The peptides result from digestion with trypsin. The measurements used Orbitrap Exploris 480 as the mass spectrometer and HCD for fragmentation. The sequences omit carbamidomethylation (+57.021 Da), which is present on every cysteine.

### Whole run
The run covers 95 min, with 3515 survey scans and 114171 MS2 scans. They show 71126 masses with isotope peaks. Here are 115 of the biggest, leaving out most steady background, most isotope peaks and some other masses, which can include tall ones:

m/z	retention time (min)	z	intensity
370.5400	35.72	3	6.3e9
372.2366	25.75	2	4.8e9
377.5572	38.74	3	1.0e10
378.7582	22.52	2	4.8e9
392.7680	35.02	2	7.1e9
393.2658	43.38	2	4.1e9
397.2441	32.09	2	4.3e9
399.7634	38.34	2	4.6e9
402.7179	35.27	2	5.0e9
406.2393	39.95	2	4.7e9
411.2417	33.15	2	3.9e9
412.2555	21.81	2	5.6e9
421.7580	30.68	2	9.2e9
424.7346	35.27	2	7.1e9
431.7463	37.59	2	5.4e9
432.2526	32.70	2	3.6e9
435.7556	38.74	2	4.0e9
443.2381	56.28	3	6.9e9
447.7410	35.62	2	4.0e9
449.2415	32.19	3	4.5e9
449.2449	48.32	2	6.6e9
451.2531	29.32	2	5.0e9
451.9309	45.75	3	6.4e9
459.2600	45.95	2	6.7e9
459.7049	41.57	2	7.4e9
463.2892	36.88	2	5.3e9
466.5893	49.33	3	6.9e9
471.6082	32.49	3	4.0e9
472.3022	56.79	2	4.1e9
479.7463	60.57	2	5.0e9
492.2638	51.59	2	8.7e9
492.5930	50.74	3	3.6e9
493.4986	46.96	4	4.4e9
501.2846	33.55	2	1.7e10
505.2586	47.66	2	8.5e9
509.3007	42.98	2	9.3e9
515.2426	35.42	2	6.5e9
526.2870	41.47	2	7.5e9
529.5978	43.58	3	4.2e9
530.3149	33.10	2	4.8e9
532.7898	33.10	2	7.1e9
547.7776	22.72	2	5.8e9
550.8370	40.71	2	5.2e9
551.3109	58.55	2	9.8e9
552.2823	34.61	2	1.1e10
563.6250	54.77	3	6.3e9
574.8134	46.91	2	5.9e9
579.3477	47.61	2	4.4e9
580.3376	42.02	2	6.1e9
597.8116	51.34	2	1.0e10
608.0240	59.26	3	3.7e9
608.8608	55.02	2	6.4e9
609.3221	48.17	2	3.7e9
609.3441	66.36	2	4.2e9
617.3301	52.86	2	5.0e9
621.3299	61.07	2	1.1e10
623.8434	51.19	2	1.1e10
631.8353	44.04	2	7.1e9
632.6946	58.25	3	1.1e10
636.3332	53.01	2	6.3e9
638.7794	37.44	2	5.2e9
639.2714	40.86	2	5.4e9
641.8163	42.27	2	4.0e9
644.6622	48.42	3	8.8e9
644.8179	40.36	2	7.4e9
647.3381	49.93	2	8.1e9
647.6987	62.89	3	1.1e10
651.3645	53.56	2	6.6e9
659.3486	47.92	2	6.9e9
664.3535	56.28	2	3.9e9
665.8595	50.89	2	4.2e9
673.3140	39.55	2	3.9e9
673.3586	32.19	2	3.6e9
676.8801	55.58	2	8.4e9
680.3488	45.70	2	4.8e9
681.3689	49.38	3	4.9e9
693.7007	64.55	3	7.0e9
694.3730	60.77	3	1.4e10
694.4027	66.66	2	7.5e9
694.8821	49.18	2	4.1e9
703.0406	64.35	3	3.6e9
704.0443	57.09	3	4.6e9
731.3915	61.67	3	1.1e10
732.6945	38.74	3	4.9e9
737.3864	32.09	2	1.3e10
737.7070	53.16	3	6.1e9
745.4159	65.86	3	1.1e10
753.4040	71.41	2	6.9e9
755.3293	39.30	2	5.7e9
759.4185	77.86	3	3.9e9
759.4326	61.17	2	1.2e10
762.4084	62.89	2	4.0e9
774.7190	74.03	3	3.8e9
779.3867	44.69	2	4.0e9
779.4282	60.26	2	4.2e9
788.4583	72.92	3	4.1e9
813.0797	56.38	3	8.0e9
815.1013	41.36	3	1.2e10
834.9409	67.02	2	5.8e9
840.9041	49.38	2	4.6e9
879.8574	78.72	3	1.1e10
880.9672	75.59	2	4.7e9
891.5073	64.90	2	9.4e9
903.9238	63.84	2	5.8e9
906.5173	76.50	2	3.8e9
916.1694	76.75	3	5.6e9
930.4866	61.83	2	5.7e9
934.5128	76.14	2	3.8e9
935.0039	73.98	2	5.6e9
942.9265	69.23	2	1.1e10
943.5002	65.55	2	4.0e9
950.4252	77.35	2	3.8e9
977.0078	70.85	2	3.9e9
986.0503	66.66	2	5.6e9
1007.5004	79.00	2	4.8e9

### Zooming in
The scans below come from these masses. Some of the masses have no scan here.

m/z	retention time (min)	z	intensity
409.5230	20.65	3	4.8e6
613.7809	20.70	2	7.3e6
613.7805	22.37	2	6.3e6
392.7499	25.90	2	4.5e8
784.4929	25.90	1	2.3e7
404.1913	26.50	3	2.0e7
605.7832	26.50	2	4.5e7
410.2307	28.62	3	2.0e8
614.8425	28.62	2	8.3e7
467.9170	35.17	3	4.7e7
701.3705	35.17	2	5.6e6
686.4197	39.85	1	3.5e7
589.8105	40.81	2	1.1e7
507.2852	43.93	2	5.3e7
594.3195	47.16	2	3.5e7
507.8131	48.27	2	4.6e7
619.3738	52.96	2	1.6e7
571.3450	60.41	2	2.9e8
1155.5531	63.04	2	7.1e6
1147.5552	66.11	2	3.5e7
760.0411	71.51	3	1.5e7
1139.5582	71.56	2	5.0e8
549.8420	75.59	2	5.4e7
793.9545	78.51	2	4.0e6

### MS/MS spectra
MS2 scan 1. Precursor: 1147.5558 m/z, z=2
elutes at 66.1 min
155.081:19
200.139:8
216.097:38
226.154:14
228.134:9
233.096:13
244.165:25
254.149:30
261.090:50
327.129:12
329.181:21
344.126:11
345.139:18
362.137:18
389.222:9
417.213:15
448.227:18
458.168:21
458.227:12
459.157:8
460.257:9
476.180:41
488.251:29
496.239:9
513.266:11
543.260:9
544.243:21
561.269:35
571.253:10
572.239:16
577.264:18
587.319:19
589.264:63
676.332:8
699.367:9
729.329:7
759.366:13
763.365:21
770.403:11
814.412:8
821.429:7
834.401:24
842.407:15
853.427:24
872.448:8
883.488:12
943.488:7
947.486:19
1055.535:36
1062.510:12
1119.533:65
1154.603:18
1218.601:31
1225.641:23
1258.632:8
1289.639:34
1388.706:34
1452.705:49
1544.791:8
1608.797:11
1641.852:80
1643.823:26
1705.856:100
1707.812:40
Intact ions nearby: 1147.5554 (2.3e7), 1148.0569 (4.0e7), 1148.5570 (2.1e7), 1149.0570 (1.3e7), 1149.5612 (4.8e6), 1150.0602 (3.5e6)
Fragment assignments:
  155.08 internal PG
  200.14 internal NL-CO
  216.10 internal TN
  226.15 y2-H2O
  228.13 internal NL
  233.10 a2
  244.17 y2
  254.15 internal PGV
  261.09 b2
  327.13 internal ETN-H2O
  329.18 internal TNL
  344.13 b3-H2O
  345.14 internal ETN
  362.14 b3
  417.21 internal PGVY
  458.17 b4-H2O
  458.23 internal ETNL
  459.16 b4-NH3
  476.18 b4
  488.25 internal PGVYA
  513.27 y5-CH4SO
  561.27 a5
  571.25 b5-H2O
  572.24 b5-NH3
  577.26 y5
  587.32 internal PGVYAV
  589.26 b5
  676.33 y6
  699.37 y7-CH4SO
  763.37 y7
  770.40 y8-CH4SO
  814.41 a8
  821.43 y17-CH4SO^2
  834.40 y8
  842.41 b8
  853.43 y17^2
  883.49 y9-CH4SO
  947.49 y9
  1055.54 y11-CH4SO
  1062.51 y10
  1119.53 y11
  1154.60 y12-CH4SO
  1218.60 y12
  1225.64 y13-CH4SO
  1289.64 y13
  1388.71 y14-CH4SO
  1452.71 y14
  1544.79 y16-CH4SO
  1608.80 y16
  1641.85 y17-CH4SO
  1705.86 y17
Candidate: METNLPGVYAVGDIASVEGM(+15.99)PK
Estimated confidence: 99%
Other candidates: -

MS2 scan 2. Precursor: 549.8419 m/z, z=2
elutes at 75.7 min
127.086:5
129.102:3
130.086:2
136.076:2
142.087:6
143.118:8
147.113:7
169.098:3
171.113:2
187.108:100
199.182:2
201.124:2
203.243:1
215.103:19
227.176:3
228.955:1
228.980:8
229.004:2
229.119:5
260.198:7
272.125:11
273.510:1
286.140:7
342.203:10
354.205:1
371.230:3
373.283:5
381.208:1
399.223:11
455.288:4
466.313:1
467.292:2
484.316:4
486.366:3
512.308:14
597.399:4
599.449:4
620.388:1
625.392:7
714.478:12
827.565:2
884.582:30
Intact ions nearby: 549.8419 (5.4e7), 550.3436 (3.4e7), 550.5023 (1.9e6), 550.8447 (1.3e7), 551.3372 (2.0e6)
Fragment assignments:
  129.10 y1-H2O
  130.09 y1-NH3
  143.12 internal GI-CO
  147.11 y1
  171.11 internal GI
  187.11 a2
  199.18 internal LL-CO
  201.12 internal ID-CO
  215.10 b2
  227.18 internal LL
  229.12 internal ID
  260.20 y2
  272.13 b3
  286.14 internal GID
  342.20 internal IDL
  373.28 y3
  399.22 internal GIDL
  455.29 internal IDLL
  486.37 y4
  599.45 y5
  714.48 y6
  827.57 y7
  884.58 y8
Candidate: DVGIDLLLLK
Estimated confidence: 99%
Other candidates: -

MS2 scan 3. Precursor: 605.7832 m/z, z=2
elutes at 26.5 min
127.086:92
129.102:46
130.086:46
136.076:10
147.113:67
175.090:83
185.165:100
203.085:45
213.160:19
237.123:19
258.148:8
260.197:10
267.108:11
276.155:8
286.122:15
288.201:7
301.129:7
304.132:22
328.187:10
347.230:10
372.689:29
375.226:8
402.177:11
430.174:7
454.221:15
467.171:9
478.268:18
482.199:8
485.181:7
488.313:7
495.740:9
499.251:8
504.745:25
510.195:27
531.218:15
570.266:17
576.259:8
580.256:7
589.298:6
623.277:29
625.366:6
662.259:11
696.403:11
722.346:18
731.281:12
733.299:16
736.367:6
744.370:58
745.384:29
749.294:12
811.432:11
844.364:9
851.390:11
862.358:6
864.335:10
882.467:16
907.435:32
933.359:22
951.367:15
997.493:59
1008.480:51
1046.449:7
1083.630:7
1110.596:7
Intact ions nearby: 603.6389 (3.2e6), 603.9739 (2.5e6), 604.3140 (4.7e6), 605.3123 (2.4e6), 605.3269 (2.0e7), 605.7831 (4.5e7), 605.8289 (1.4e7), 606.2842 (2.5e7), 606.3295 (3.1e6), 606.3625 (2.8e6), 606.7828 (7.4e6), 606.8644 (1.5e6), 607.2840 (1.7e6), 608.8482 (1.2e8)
Fragment assignments:
  129.10 y1-H2O
  130.09 y1-NH3
  136.08 immonium Y
  147.11 y1
  175.09 a2
  203.09 b2
  260.20 y2
  267.11 internal HE
  286.12 b3-H2O
  301.13 internal YH
  304.13 b3
  347.23 y3
  372.69 y6^2
  402.18 internal TYH
  430.17 internal YHE
  454.22 y7^2
  478.27 y4
  485.18 internal HEMS
  495.74 y8-H2O^2
  504.75 y8^2
  531.22 internal TYHE
  570.27 y9^2
  589.30 y5-H2O
  733.30 b6
  744.37 y6
  864.34 b7
  907.44 y7
  933.36 b8-H2O
  951.37 b8
  1008.48 y8
  1046.45 b9-H2O
Candidate: AMTYHEMSIK
Estimated confidence: 99%
Other candidates: -

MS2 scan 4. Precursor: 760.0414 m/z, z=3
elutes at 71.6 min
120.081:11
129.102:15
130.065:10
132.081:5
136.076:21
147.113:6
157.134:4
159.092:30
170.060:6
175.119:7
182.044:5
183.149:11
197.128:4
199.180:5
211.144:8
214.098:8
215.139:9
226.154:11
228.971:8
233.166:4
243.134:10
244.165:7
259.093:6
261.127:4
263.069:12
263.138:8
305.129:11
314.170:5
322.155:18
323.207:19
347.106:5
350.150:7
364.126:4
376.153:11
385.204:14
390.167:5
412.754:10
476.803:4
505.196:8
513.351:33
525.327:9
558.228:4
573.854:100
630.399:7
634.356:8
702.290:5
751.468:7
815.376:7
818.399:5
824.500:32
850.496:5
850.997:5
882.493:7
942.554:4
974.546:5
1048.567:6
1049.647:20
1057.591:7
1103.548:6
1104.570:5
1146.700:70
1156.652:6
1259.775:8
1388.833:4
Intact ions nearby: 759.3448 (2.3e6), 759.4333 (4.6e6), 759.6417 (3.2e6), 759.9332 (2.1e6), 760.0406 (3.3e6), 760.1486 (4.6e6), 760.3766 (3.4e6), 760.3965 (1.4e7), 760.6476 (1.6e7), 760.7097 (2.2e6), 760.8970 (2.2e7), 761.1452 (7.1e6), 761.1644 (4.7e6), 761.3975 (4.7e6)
Compared with scan 1, this peptide measures about 15.99 Da lighter. The peaks in common include that scan's y2. Moved by the same mass: scan 1's y8 to 818.40, y11 to 1103.55.
Fragment assignments:
  129.10 y1-H2O
  136.08 immonium Y
  147.11 y1
  226.15 y2-H2O
  244.17 y2
  322.16 y6-NH3^2
  818.40 y8
  1103.55 y11
Candidate: METNLPGVYAVGDIASVEGMPK
Estimated confidence: 60%
Other candidates: -
Probable co-eluting peptide: WYNGPTLEEALDM(+15.99)LEIPPKPVDKPLR (4+), giving y1 175.12, b2 350.15, y4 513.35, y7 824.50, y9 1049.65, y10 1146.70, y11 1259.78, y12 1388.83

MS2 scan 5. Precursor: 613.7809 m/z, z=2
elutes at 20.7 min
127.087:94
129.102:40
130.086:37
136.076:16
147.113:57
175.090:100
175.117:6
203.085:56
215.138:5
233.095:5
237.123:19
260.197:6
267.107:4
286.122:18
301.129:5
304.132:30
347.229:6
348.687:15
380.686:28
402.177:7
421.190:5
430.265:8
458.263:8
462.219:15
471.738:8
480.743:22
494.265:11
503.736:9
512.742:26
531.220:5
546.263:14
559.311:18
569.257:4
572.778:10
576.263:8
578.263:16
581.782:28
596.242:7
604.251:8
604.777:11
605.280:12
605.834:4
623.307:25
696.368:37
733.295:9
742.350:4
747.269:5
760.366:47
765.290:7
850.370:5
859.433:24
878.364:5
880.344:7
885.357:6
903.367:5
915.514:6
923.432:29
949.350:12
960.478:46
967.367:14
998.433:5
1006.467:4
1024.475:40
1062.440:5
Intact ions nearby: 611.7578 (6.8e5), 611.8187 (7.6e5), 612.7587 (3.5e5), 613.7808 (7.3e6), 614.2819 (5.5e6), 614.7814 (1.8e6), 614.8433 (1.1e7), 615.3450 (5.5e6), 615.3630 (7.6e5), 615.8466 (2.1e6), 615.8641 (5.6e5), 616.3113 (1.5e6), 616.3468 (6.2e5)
Against scan 3, this peptide measures about 16.00 Da heavier. The peaks in common include that scan's b2, b3, b6, y1, y2 and y3. Shifted by that mass, divided by the ion's charge: that scan's b8 to 967.37, y4 to 494.27, y6 to 760.37, y6^2 to 380.69, y7 to 923.43.
Fragment assignments:
  129.10 y1-H2O
  130.09 y1-NH3
  136.08 immonium Y
  147.11 y1
  175.09 a2
  203.09 b2
  233.10 internal MT
  260.20 y2
  267.11 internal HE
  286.12 b3-H2O
  301.13 internal YH
  304.13 b3
  347.23 y3
  348.69 y6-CH4SO^2
  380.69 y6^2
  402.18 internal TYH
  430.27 y4-CH4SO
  462.22 y7^2
  480.74 y8-CH4SO^2
  494.27 y4
  503.74 y8-H2O^2
  512.74 y8^2
  531.22 internal TYHE
  546.26 y9-CH4SO^2
  559.31 y5-CH4SO
  569.26 y9-H2O^2
  576.26 a5
  578.26 y9^2
  581.78 precursor-CH4SO^2
  604.25 b5
  604.78 precursor-H2O^2
  605.28 precursor-H2O^2 isotope
  623.31 y5
  696.37 y6-CH4SO
  733.30 b6
  742.35 y6-H2O
  760.37 y6
  859.43 y7-CH4SO
  903.37 b8-CH4SO
  923.43 y7
  949.35 b8-H2O
  960.48 y8-CH4SO
  967.37 b8
  1006.47 y8-H2O
  1024.48 y8
  1062.44 b9-H2O
Candidate: AMTYHEM(+15.99)SIK
Estimated confidence: 99%
Other candidates: -

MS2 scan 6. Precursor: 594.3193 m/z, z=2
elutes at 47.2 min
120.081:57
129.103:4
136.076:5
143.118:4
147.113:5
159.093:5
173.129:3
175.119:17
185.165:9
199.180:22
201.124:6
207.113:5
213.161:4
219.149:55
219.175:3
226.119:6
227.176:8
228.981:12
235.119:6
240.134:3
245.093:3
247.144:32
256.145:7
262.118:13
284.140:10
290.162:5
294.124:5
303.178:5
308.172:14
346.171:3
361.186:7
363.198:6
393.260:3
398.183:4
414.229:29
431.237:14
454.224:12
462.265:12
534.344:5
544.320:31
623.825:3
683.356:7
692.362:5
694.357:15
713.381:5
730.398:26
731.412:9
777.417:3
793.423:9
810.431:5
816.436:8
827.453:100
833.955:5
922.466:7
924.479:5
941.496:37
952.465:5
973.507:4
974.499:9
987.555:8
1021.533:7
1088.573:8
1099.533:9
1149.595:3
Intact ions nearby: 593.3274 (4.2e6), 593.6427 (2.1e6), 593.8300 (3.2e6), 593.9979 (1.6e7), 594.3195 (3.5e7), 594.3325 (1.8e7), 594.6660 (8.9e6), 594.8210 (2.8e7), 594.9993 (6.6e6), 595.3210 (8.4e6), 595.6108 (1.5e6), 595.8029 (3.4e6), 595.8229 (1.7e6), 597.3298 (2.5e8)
Fragment assignments:
  120.08 immonium F
  159.09 immonium W
  175.12 y1
  219.15 a2
  247.14 b2
  256.15 internal PW-CO
  262.12 internal FN
  284.14 internal PW
  303.18 y2
  361.19 b3
  398.18 internal NPW
  414.23 y6^2
  431.24 y3
  544.32 y4
  730.40 y5
  810.43 y6-NH3
  827.45 y6
  941.50 y7
  1088.57 y8
Candidate: VFNPWLQQR
Estimated confidence: 99%
Other candidates: -
Probable co-eluting peptide: LLAVHPQVEVTMVTSR (3+), giving b2 227.18, y3 363.20, y4 462.27, y6 694.36, y7 793.42, y8 922.47, y9 1021.53, y10 1149.60

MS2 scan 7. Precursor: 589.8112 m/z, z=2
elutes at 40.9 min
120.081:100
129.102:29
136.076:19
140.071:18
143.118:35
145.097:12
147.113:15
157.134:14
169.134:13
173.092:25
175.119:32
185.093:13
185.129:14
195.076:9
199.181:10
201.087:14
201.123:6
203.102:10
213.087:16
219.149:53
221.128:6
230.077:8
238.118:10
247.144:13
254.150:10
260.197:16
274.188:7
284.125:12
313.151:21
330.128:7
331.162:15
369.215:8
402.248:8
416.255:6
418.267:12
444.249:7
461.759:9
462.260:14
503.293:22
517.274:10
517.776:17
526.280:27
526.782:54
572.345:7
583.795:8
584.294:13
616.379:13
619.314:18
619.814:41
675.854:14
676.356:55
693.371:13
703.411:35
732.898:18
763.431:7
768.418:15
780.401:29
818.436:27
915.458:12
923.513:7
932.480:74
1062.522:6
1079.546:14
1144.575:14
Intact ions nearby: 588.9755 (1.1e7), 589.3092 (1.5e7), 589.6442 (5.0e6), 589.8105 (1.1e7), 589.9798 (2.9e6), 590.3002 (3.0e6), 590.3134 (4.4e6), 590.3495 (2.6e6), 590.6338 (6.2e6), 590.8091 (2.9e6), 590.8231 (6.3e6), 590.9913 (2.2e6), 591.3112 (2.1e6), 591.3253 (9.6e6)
Fragment assignments:
  120.08 immonium F
  175.12 y1
  219.15 a2
  247.14 b2
  402.25 y3
  503.29 y4
  616.38 y5
  703.41 y6
  818.44 y7
  915.46 y8-NH3
  932.48 y8
  1062.52 y9-NH3
  1079.55 y9
Candidate: VFNDSLTLNR
Estimated confidence: 99%
Other candidates: -

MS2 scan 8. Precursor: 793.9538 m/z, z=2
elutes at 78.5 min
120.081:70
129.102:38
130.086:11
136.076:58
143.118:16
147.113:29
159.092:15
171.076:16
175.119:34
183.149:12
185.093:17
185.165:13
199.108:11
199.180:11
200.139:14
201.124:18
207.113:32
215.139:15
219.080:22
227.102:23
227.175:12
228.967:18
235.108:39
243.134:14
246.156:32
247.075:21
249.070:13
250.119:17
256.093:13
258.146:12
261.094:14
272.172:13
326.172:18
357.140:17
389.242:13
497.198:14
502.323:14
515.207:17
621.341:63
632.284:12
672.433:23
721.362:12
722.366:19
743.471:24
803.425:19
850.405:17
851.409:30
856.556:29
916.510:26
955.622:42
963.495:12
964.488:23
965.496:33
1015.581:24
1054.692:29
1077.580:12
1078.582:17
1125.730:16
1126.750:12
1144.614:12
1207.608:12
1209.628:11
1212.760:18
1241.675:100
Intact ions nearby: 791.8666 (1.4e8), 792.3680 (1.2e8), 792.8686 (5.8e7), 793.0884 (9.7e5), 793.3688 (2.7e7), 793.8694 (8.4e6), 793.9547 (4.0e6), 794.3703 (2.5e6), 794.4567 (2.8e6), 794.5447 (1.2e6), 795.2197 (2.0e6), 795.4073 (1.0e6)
Fragment assignments:
  129.10 y1-H2O
  130.09 y1-NH3
  147.11 y1
  256.09 b3-H2O
  258.15 y2-H2O
  357.14 b4-H2O
  389.24 y3
  502.32 y4
  515.21 b6-H2O
  672.43 y6
  743.47 y7
  856.56 y8
  955.62 y9
  1054.69 y10
  1125.73 y11
  1212.76 y12
Candidate: DGTTSAVVLAGLLLEK
Estimated confidence: 99%
Other candidates: -

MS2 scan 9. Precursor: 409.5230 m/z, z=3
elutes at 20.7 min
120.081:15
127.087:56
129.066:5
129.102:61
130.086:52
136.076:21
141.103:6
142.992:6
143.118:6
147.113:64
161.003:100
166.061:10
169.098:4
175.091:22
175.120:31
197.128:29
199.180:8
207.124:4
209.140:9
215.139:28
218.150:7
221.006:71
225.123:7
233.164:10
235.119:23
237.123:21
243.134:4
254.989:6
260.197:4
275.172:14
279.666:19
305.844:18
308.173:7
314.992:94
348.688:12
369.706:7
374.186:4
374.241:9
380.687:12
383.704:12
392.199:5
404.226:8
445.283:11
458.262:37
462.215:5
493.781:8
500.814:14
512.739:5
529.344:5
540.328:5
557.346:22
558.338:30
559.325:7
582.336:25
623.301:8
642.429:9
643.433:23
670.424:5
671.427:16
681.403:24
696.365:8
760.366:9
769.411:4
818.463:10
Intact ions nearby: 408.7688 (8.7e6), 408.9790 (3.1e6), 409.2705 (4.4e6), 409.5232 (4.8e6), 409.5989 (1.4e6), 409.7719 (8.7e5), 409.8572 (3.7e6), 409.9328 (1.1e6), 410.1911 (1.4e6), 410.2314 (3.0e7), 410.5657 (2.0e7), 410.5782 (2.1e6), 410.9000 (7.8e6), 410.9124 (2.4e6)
Same neutral mass as scan 5, in a different charge state and at about the same time. Shared peaks include scan 5's y1, y2, y5, y6, y6^2, y7^2 and y8^2.
Fragment assignments:
  129.10 y1-H2O
  130.09 y1-NH3
  136.08 immonium Y
  147.11 y1
  175.09 a2
  260.20 y2
  348.69 y6-CH4SO^2
  380.69 y6^2
  462.22 y7^2
  512.74 y8^2
  623.30 y5
  696.37 y6-CH4SO
  760.37 y6
Candidate: AMTYHEM(+15.99)SIK
Estimated confidence: 99%
Other candidates: -

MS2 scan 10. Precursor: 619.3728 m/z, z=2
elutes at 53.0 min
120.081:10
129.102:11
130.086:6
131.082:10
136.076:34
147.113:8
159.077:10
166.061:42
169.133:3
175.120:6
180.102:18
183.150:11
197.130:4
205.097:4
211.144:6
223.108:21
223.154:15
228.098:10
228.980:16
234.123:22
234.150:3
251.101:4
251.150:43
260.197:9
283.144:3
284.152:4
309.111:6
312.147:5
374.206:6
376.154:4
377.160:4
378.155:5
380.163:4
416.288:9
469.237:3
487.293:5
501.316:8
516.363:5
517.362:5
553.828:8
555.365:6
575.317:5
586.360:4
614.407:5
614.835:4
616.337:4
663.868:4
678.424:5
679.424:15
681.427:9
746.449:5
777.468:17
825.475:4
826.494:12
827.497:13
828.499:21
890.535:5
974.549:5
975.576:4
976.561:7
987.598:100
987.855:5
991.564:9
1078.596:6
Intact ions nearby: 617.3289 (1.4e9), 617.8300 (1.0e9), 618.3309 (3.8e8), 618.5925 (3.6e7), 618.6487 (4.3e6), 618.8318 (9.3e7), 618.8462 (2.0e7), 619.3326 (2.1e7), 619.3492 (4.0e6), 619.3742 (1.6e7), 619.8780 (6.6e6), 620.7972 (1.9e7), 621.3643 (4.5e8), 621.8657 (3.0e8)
Fragment assignments:
  136.08 immonium Y
  175.12 y1
  223.15 a2
  251.15 b2
  374.21 internal PIY
  487.29 internal PIYI
  501.32 y5
  586.36 internal PIYIV
  614.41 y6
  777.47 y7
  890.54 y8
  987.60 y9
Candidate: IHPIYIVVAGR
Estimated confidence: 99%
Other candidates: -

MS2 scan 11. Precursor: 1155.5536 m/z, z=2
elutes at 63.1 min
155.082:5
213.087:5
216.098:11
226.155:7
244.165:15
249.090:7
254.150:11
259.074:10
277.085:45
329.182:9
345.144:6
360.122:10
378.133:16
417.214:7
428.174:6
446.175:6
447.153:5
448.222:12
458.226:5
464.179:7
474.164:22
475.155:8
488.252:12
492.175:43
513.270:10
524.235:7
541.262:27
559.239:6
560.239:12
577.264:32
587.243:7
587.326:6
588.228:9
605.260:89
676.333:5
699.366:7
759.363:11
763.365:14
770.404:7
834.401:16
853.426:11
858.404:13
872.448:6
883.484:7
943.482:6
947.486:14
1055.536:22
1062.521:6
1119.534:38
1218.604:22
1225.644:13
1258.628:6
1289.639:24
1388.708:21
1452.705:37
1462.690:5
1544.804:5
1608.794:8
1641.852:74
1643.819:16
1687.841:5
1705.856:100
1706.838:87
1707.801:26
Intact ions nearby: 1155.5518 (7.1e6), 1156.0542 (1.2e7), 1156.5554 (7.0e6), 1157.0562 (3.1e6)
Against scan 1, the neutral mass is about 16.00 Da heavier. Shared peaks include scan 1's y10, y11, y12, y13, y14, y16, y17 and y17^2. Moved by the same mass: scan 1's b2 to 277.09, b3 to 378.13, b4 to 492.18, b5 to 605.26, b8 to 858.40.
Fragment assignments:
  155.08 internal PG
  213.09 b2-CH4SO
  216.10 internal TN
  226.16 y2-H2O
  244.17 y2
  249.09 a2
  254.15 internal PGV
  259.07 b2-H2O
  277.09 b2
  329.18 internal TNL
  360.12 b3-H2O
  378.13 b3
  417.21 internal PGVY
  428.17 b4-CH4SO
  448.22 y4
  458.23 internal ETNL
  464.18 a4
  474.16 b4-H2O
  488.25 internal PGVYA
  492.18 b4
  513.27 y5-CH4SO
  541.26 b5-CH4SO
  560.24 y5-NH3
  577.26 y5
  588.23 b5-NH3
  605.26 b5
  676.33 y6
  699.37 y7-CH4SO
  763.37 y7
  770.40 y8-CH4SO
  834.40 y8
  853.43 y17^2
  858.40 b8
  883.48 y9-CH4SO
  947.49 y9
  1055.54 y11-CH4SO
  1062.52 y10
  1119.53 y11
  1218.60 y12
  1225.64 y13-CH4SO
  1289.64 y13
  1388.71 y14-CH4SO
  1452.71 y14
  1544.80 y16-CH4SO
  1608.79 y16
  1641.85 y17-CH4SO
  1687.84 y17-H2O
  1705.86 y17
Candidate: M(+15.99)ETNLPGVYAVGDIASVEGM(+15.99)PK
Estimated confidence: 99%
Other candidates: -

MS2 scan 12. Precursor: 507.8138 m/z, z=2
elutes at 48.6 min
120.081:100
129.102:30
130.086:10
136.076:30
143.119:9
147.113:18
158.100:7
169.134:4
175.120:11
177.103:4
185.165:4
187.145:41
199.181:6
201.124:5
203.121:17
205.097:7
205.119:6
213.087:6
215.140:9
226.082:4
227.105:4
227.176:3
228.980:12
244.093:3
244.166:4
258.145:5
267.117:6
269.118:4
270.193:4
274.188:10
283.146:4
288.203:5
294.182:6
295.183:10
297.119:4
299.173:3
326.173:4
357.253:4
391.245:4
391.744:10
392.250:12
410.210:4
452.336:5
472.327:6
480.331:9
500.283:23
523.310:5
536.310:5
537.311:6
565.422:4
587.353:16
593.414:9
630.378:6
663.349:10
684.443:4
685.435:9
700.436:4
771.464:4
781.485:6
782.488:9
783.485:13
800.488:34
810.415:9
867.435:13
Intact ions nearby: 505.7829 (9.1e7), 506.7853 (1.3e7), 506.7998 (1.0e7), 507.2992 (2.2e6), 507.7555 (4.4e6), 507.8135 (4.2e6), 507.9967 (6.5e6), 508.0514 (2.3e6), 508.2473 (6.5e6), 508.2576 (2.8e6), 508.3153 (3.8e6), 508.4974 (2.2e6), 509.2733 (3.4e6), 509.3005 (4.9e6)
Fragment assignments: no ion series assigned
Candidate: no confident match

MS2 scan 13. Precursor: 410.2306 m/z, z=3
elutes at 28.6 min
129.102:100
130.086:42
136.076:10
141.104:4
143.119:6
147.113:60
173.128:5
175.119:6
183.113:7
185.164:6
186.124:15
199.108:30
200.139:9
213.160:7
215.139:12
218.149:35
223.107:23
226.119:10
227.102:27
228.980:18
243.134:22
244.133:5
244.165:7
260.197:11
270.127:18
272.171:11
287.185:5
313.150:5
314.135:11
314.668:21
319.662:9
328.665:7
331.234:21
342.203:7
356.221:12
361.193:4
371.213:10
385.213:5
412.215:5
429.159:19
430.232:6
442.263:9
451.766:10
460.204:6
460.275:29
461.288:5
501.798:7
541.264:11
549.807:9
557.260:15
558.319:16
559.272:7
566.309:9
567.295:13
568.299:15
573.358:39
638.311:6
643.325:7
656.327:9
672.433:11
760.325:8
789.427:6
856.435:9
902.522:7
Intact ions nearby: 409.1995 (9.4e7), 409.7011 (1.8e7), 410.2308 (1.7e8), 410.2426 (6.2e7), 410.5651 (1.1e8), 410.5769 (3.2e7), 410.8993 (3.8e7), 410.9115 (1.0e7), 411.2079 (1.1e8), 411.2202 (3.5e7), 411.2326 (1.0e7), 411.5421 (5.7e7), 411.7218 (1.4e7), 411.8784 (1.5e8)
Fragment assignments:
  129.10 y1-H2O
  130.09 y1-NH3
  147.11 y1
  185.16 internal VI-CO
  199.11 a2
  200.14 y2-H2O
  213.16 internal VI
  215.14 internal IE-CO
  218.15 y2
  227.10 b2
  243.13 internal IE
  270.13 b5-H2O^2
  287.19 y5^2
  314.14 b3
  319.66 b6-H2O^2
  328.67 b6^2
  331.23 y3
  342.20 internal VIE
  356.22 internal IEL
  385.21 b7^2
  429.16 b4
  430.23 internal SDKV
  442.26 y4-H2O
  460.20 internal ESDK
  460.28 y4
  501.80 y9^2
  557.26 b5
  566.31 y10^2
  573.36 y5
  638.31 b6-H2O
  656.33 b6
  672.43 y6
Candidate: PESDKVIELAK
Estimated confidence: 99%
Other candidates: -

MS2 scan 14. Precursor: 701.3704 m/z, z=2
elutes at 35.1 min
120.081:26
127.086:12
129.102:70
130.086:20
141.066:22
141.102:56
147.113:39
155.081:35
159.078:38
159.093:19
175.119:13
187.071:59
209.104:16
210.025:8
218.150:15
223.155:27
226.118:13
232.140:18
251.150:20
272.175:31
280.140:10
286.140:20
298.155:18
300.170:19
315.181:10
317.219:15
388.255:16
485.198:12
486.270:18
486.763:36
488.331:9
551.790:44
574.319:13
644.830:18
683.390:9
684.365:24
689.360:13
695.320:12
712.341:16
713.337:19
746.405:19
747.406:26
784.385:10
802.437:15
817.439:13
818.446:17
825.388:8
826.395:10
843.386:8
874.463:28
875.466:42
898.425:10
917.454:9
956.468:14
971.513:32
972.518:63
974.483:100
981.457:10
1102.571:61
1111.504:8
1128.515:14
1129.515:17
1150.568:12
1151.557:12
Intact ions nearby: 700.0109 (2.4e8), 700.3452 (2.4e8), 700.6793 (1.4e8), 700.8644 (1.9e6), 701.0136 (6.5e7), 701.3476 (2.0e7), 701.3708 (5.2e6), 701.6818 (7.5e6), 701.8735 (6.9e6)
Fragment assignments:
  129.10 y1-H2O
  130.09 y1-NH3
  147.11 y1
  159.09 immonium W
  218.15 y2
  272.18 a2
  300.17 b2
  551.79 y10^2
  574.32 y5
  644.83 y11^2
  802.44 y7
  917.45 y8
  956.47 y9-H2O
  974.48 y9
  1102.57 y10
Candidate: IWKGDLDNELAK
Estimated confidence: 99%
Other candidates: -
Probable co-eluting peptide: GEVFAAHANTEPGAGSDVAGIK (3+), giving b2 187.07, b3 286.14, y3 317.22, y4 388.26, b7 712.34, y8 746.41, y9 817.44, y10 874.46, y11 971.51

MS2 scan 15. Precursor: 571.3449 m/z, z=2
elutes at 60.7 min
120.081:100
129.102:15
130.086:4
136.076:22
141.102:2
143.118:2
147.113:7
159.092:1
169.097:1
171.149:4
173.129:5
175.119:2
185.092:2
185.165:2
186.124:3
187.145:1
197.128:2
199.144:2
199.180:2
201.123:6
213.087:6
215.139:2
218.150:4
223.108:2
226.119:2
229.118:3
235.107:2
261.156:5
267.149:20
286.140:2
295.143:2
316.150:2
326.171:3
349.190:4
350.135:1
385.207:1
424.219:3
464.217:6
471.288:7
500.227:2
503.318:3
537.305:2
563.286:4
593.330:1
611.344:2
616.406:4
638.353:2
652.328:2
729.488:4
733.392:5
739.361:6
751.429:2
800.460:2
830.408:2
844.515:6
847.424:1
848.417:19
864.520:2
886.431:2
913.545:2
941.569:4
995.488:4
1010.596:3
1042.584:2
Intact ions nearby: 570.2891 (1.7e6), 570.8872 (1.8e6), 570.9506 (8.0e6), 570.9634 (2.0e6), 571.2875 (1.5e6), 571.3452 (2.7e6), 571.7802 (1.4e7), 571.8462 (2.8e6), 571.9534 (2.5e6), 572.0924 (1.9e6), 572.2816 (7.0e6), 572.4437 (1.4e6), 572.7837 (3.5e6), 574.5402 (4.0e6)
Fragment assignments:
  129.10 y1-H2O
  130.09 y1-NH3
  147.11 y1
  173.13 a2
  201.12 b2
  218.15 y2
  471.29 y9^2
  503.32 y5
  616.41 y6
  729.49 y7
  844.52 y8
  941.57 y9
  1010.60 y10-H2O
Candidate: LSPDLLTAIAK
Estimated confidence: 99%
Other candidates: -

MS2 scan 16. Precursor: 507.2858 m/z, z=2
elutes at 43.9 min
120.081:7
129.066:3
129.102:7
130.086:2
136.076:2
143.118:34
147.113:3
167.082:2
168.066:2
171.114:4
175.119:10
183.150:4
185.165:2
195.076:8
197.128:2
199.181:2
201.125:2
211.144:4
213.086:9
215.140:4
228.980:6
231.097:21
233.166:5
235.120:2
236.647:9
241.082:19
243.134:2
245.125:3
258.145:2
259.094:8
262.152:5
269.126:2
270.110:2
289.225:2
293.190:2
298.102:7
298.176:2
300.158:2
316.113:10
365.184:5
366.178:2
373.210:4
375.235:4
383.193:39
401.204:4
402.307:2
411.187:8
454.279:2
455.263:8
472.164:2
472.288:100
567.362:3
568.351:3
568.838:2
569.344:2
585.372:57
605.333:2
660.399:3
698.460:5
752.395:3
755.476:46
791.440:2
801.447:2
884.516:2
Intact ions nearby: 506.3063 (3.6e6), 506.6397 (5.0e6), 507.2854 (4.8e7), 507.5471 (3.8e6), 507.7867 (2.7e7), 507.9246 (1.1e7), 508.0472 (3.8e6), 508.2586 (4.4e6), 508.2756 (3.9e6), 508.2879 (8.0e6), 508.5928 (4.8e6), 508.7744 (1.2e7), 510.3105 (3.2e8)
Fragment assignments:
  143.12 internal GI-CO
  171.11 internal GI
  175.12 y1
  183.15 internal LP-CO
  201.13 internal LS
  211.14 internal LP
  231.10 a2
  236.65 y4^2
  241.08 b2-H2O
  245.13 y2-NH3
  259.09 b2
  262.15 y2
  293.19 y5^2
  298.10 b3-H2O
  298.18 internal PLS
  300.16 internal EGI
  316.11 b3
  375.24 y3
  411.19 b4-H2O
  454.28 y4-H2O
  455.26 y4-NH3
  472.29 y4
  567.36 y5-H2O
  568.35 y5-NH3
  585.37 y5
  698.46 y6
  755.48 y7
  884.52 y8
Candidate: EEGILPLSR
Estimated confidence: 99%
Other candidates: -

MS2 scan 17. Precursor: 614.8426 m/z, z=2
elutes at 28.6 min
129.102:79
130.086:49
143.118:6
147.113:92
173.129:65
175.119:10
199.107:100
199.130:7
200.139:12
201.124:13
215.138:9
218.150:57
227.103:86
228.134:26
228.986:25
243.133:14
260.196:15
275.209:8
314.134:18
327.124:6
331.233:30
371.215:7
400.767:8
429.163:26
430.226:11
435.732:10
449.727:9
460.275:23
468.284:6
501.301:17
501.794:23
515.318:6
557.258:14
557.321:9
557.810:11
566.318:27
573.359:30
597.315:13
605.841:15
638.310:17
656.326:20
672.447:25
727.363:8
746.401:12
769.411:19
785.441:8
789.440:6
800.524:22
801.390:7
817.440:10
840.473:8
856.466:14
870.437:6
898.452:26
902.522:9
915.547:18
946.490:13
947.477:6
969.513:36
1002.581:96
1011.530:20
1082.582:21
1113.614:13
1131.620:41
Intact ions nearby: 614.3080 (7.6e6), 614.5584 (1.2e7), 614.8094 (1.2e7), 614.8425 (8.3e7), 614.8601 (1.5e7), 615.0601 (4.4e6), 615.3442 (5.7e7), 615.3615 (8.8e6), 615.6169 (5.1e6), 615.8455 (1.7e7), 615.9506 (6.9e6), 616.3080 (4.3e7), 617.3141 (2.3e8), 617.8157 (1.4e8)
The same neutral mass as scan 13, in a different charge state and at about the same time. Shared peaks include scan 13's b6, y1, y2, y3, y4, y5, y9^2 and y10^2.
Fragment assignments:
  129.10 y1-H2O
  130.09 y1-NH3
  147.11 y1
  199.11 a2
  200.14 y2-H2O
  201.12 y2-NH3
  215.14 internal IE-CO
  218.15 y2
  227.10 b2
  243.13 internal IE
  314.13 b3
  331.23 y3
  400.77 y7^2
  429.16 b4
  430.23 internal SDKV
  449.73 b8^2
  460.28 y4
  501.79 y9^2
  557.26 b5
  557.32 y10-H2O^2
  557.81 y10-NH3^2
  566.32 y10^2
  573.36 y5
  605.84 precursor-H2O^2
  638.31 b6-H2O
  656.33 b6
  769.41 b7
  800.52 y7
  898.45 b8
  915.55 y8
  1002.58 y9
  1011.53 b9
  1082.58 b10
  1113.61 y10-H2O
  1131.62 y10
Candidate: PESDKVIELAK
Estimated confidence: 99%
Other candidates: -

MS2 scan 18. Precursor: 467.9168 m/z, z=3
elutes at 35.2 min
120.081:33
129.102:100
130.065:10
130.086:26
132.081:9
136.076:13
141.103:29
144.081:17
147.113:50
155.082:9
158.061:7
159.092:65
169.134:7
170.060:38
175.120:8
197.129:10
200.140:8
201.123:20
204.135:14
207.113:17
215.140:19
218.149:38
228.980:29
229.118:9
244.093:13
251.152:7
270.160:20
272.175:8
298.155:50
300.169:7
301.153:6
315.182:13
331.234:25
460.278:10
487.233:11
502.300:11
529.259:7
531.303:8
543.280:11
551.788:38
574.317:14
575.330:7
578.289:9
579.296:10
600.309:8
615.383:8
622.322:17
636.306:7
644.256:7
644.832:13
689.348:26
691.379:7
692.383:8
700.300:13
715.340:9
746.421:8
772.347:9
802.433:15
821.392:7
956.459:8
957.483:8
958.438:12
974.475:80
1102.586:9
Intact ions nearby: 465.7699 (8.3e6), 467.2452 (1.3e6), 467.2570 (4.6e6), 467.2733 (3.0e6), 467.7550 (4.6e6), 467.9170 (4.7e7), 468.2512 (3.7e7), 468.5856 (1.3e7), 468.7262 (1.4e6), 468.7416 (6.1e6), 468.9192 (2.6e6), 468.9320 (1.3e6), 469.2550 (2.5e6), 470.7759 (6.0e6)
Same neutral mass as scan 14, in a different charge state and at about the same time. Recurring here: scan 14's y1, y2, y5, y7, y9, y10, y10^2 and y11^2.
Fragment assignments:
  129.10 y1-H2O
  130.09 y1-NH3
  147.11 y1
  159.09 immonium W
  200.14 y2-H2O
  201.12 y2-NH3
  218.15 y2
  229.12 internal DL
  244.09 internal NE
  272.18 a2
  300.17 b2
  301.15 internal KGD
  315.18 internal WK
  331.23 y3
  460.28 y4
  487.23 internal WKGD
  543.28 y10-NH3^2
  551.79 y10^2
  574.32 y5
  600.31 b5
  636.31 y11-NH3^2
  644.83 y11^2
  689.35 y6
  802.43 y7
  956.46 y9-H2O
  974.48 y9
  1102.59 y10
Candidate: IWKGDLDNELAK
Estimated confidence: 99%
Other candidates: -

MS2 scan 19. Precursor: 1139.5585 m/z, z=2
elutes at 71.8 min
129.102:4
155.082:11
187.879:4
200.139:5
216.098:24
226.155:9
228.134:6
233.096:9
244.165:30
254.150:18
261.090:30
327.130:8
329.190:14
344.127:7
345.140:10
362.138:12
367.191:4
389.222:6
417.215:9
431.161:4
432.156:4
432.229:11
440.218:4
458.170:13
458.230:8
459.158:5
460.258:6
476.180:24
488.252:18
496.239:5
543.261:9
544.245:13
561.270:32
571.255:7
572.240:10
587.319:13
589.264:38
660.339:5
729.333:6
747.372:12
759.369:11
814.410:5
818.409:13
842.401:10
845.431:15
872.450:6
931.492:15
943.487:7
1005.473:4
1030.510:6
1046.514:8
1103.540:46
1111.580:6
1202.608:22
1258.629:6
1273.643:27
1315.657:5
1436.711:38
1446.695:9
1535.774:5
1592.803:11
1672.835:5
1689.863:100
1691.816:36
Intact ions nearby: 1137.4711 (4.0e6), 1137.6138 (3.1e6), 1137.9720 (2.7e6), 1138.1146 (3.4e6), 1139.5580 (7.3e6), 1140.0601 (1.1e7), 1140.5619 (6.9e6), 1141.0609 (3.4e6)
Relative to scan 1, the neutral mass is about 15.99 Da lighter. Recurring here: scan 1's b2, b3, b4, b5, b8 and y2. Moved by the same mass: scan 1's y5 to 561.27, y6 to 660.34, y7 to 747.37, y8 to 818.41, y9 to 931.49.
Fragment assignments:
  129.10 y1-H2O
  155.08 internal PG
  200.14 internal NL-CO
  216.10 internal TN
  226.16 y2-H2O
  228.13 internal NL
  233.10 a2
  244.17 y2
  254.15 internal PGV
  261.09 b2
  327.13 internal ETN-H2O
  344.13 b3-H2O
  345.14 internal ETN
  362.14 b3
  417.22 internal PGVY
  432.23 y4
  458.17 b4-H2O
  459.16 b4-NH3
  476.18 b4
  488.25 internal PGVYA
  543.26 y5-H2O
  544.25 y5-NH3
  561.27 y5
  571.26 b5-H2O
  572.24 b5-NH3
  587.32 internal PGVYAV
  589.26 b5
  660.34 y6
  747.37 y7
  814.41 a8
  818.41 y8
  842.40 b8
  845.43 y17^2
  931.49 y9
  1005.47 b9
  1046.51 y10
  1103.54 y11
  1202.61 y12
  1273.64 y13
  1436.71 y14
  1535.77 y15
  1592.80 y16
  1672.84 y17-NH3
  1689.86 y17
Candidate: METNLPGVYAVGDIASVEGMPK
Estimated confidence: 99%
Other candidates: -

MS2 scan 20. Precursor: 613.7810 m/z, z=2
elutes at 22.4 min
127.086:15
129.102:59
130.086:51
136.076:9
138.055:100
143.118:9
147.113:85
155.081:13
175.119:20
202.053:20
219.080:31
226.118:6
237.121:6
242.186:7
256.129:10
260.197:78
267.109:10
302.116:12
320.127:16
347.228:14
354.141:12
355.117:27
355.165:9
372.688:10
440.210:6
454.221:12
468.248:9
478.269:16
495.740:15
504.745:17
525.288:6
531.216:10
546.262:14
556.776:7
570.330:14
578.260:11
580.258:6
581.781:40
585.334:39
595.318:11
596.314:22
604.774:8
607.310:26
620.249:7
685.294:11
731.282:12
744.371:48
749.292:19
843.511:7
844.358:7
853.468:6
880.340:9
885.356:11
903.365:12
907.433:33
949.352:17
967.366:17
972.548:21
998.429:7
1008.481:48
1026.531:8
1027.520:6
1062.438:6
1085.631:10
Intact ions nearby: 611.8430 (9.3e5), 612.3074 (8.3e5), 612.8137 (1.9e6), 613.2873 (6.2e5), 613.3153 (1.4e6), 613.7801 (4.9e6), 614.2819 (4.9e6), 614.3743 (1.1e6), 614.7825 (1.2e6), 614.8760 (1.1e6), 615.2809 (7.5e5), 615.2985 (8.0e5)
Same precursor as scan 5, but 2 min later. A modification may sit on another residue here, which would move the fragments between the two sites. The peaks in common include scan 5's b8, y1, y2, y3 and y9^2.
Fragment assignments:
  129.10 y1-H2O
  130.09 y1-NH3
  136.08 immonium Y
  147.11 y1
  155.08 b2-CH4SO
  219.08 b2
  242.19 y2-H2O
  256.13 b3-CH4SO
  260.20 y2
  267.11 internal HE
  302.12 b3-H2O
  320.13 b3
  347.23 y3
  372.69 y6^2
  454.22 y7^2
  478.27 y4
  495.74 y8-H2O^2
  504.75 y8^2
  531.22 internal TYHE
  546.26 y9-CH4SO^2
  578.26 y9^2
  581.78 precursor-CH4SO^2
  604.77 precursor-H2O^2
  607.31 y5
  620.25 b5
  685.29 b6-CH4SO
  731.28 b6-H2O
  744.37 y6
  749.29 b6
  880.34 b7
  903.37 b8-CH4SO
  907.43 y7
  949.35 b8-H2O
  967.37 b8
  1008.48 y8
  1062.44 b9-H2O
Candidate: AM(+15.99)TYHEMSIK
Estimated confidence: 99%
Other candidates: -

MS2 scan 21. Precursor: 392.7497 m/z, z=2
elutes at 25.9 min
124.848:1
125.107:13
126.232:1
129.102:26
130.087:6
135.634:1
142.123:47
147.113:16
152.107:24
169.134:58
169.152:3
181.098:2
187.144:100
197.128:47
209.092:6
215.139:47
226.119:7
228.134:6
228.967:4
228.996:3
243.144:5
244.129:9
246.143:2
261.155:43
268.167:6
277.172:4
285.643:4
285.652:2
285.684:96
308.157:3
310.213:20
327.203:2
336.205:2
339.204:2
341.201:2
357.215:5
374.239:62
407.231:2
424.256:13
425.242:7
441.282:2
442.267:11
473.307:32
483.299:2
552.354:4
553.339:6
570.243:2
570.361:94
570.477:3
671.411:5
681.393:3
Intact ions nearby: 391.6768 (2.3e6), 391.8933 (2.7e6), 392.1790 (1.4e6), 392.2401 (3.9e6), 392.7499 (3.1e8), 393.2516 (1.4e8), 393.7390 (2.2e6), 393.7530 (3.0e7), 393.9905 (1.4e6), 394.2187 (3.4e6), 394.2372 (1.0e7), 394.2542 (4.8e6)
Fragment assignments:
  129.10 y1-H2O
  130.09 y1-NH3
  147.11 y1
  187.14 a2
  197.13 b2-H2O
  215.14 b2
  228.13 internal LN
  243.14 y2-H2O
  244.13 y2-NH3
  261.16 y2
  277.17 y5-NH3^2
  285.68 y5^2
  310.21 internal PVL
  327.20 y6-H2O^2
  336.21 y6^2
  357.22 y3-NH3
  374.24 y3
  424.26 internal PVLN
  473.31 y4
  553.34 y5-NH3
  570.36 y5
  671.41 y6
Candidate: LTPVLNK
Estimated confidence: 95%
Other candidates: -

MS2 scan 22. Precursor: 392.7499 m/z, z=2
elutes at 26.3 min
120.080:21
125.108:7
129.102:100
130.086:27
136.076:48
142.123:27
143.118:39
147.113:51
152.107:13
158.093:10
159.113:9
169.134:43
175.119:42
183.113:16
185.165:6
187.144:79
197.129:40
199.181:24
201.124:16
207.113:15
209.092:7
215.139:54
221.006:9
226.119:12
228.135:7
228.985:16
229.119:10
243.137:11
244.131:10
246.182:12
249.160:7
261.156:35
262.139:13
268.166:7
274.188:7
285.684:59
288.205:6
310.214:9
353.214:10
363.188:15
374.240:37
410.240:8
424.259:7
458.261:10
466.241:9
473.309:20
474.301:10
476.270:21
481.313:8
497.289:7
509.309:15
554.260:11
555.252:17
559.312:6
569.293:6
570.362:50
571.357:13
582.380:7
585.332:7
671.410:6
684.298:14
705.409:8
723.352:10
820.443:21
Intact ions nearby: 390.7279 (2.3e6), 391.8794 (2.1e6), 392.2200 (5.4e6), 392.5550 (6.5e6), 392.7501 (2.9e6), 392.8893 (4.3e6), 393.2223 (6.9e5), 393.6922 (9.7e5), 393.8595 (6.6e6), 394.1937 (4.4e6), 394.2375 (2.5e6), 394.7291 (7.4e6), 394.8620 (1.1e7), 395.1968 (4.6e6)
Same precursor as scan 21 and at about the same time. Recurring here: scan 21's b2, y1, y2, y3, y4, y5, y5^2 and y6.
Fragment assignments:
  129.10 y1-H2O
  130.09 y1-NH3
  147.11 y1
  187.14 a2
  197.13 b2-H2O
  215.14 b2
  244.13 y2-NH3
  261.16 y2
  285.68 y5^2
  310.21 internal PVL
  374.24 y3
  473.31 y4
  570.36 y5
  671.41 y6
Candidate: LTPVLNK
Estimated confidence: 95%
Other candidates: -

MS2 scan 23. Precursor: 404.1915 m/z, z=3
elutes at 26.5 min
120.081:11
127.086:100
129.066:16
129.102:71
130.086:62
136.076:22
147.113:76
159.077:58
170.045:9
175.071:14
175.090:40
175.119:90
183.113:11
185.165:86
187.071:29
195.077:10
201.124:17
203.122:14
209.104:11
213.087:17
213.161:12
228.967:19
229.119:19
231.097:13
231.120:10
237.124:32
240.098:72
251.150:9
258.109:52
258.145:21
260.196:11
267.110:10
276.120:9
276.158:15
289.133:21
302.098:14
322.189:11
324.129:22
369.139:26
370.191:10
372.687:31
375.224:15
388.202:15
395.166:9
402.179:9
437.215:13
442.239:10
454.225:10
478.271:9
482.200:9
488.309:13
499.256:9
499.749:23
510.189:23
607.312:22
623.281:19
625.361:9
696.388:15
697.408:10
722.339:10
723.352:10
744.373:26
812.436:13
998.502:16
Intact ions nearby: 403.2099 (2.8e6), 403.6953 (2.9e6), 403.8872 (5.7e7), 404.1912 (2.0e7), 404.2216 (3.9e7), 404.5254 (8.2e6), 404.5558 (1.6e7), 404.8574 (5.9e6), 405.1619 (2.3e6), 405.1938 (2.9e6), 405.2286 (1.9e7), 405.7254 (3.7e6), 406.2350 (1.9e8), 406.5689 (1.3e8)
The same neutral mass as scan 3, in a different charge state and at about the same time. Shared peaks include that scan's y1, y2, y4, y6, y6^2 and y7^2.
Fragment assignments:
  129.10 y1-H2O
  130.09 y1-NH3
  136.08 immonium Y
  147.11 y1
  175.09 a2
  260.20 y2
  372.69 y6^2
  402.18 internal TYH
  454.23 y7^2
  478.27 y4
  607.31 y5
  744.37 y6
Candidate: AMTYHEMSIK
Estimated confidence: 99%
Other candidates: -

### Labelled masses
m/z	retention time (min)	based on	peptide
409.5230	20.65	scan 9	AMTYHEM(+15.99)SIK
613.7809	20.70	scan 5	AMTYHEM(+15.99)SIK
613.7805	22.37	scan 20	AM(+15.99)TYHEMSIK
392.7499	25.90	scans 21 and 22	LTPVLNK
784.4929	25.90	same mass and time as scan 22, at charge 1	LTPVLNK
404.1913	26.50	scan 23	AMTYHEMSIK
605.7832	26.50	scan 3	AMTYHEMSIK
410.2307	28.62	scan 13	PESDKVIELAK
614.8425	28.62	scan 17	PESDKVIELAK
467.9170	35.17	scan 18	IWKGDLDNELAK
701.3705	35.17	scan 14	IWKGDLDNELAK
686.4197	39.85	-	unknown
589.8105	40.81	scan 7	VFNDSLTLNR
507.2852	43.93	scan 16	EEGILPLSR
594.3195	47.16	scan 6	VFNPWLQQR
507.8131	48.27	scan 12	unknown
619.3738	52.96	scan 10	IHPIYIVVAGR
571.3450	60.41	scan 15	LSPDLLTAIAK
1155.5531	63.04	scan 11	M(+15.99)ETNLPGVYAVGDIASVEGM(+15.99)PK
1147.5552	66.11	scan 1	METNLPGVYAVGDIASVEGM(+15.99)PK
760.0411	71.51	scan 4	METNLPGVYAVGDIASVEGMPK (uncertain)
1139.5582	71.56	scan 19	METNLPGVYAVGDIASVEGMPK
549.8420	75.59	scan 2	DVGIDLLLLK
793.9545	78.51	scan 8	DGTTSAVVLAGLLLEK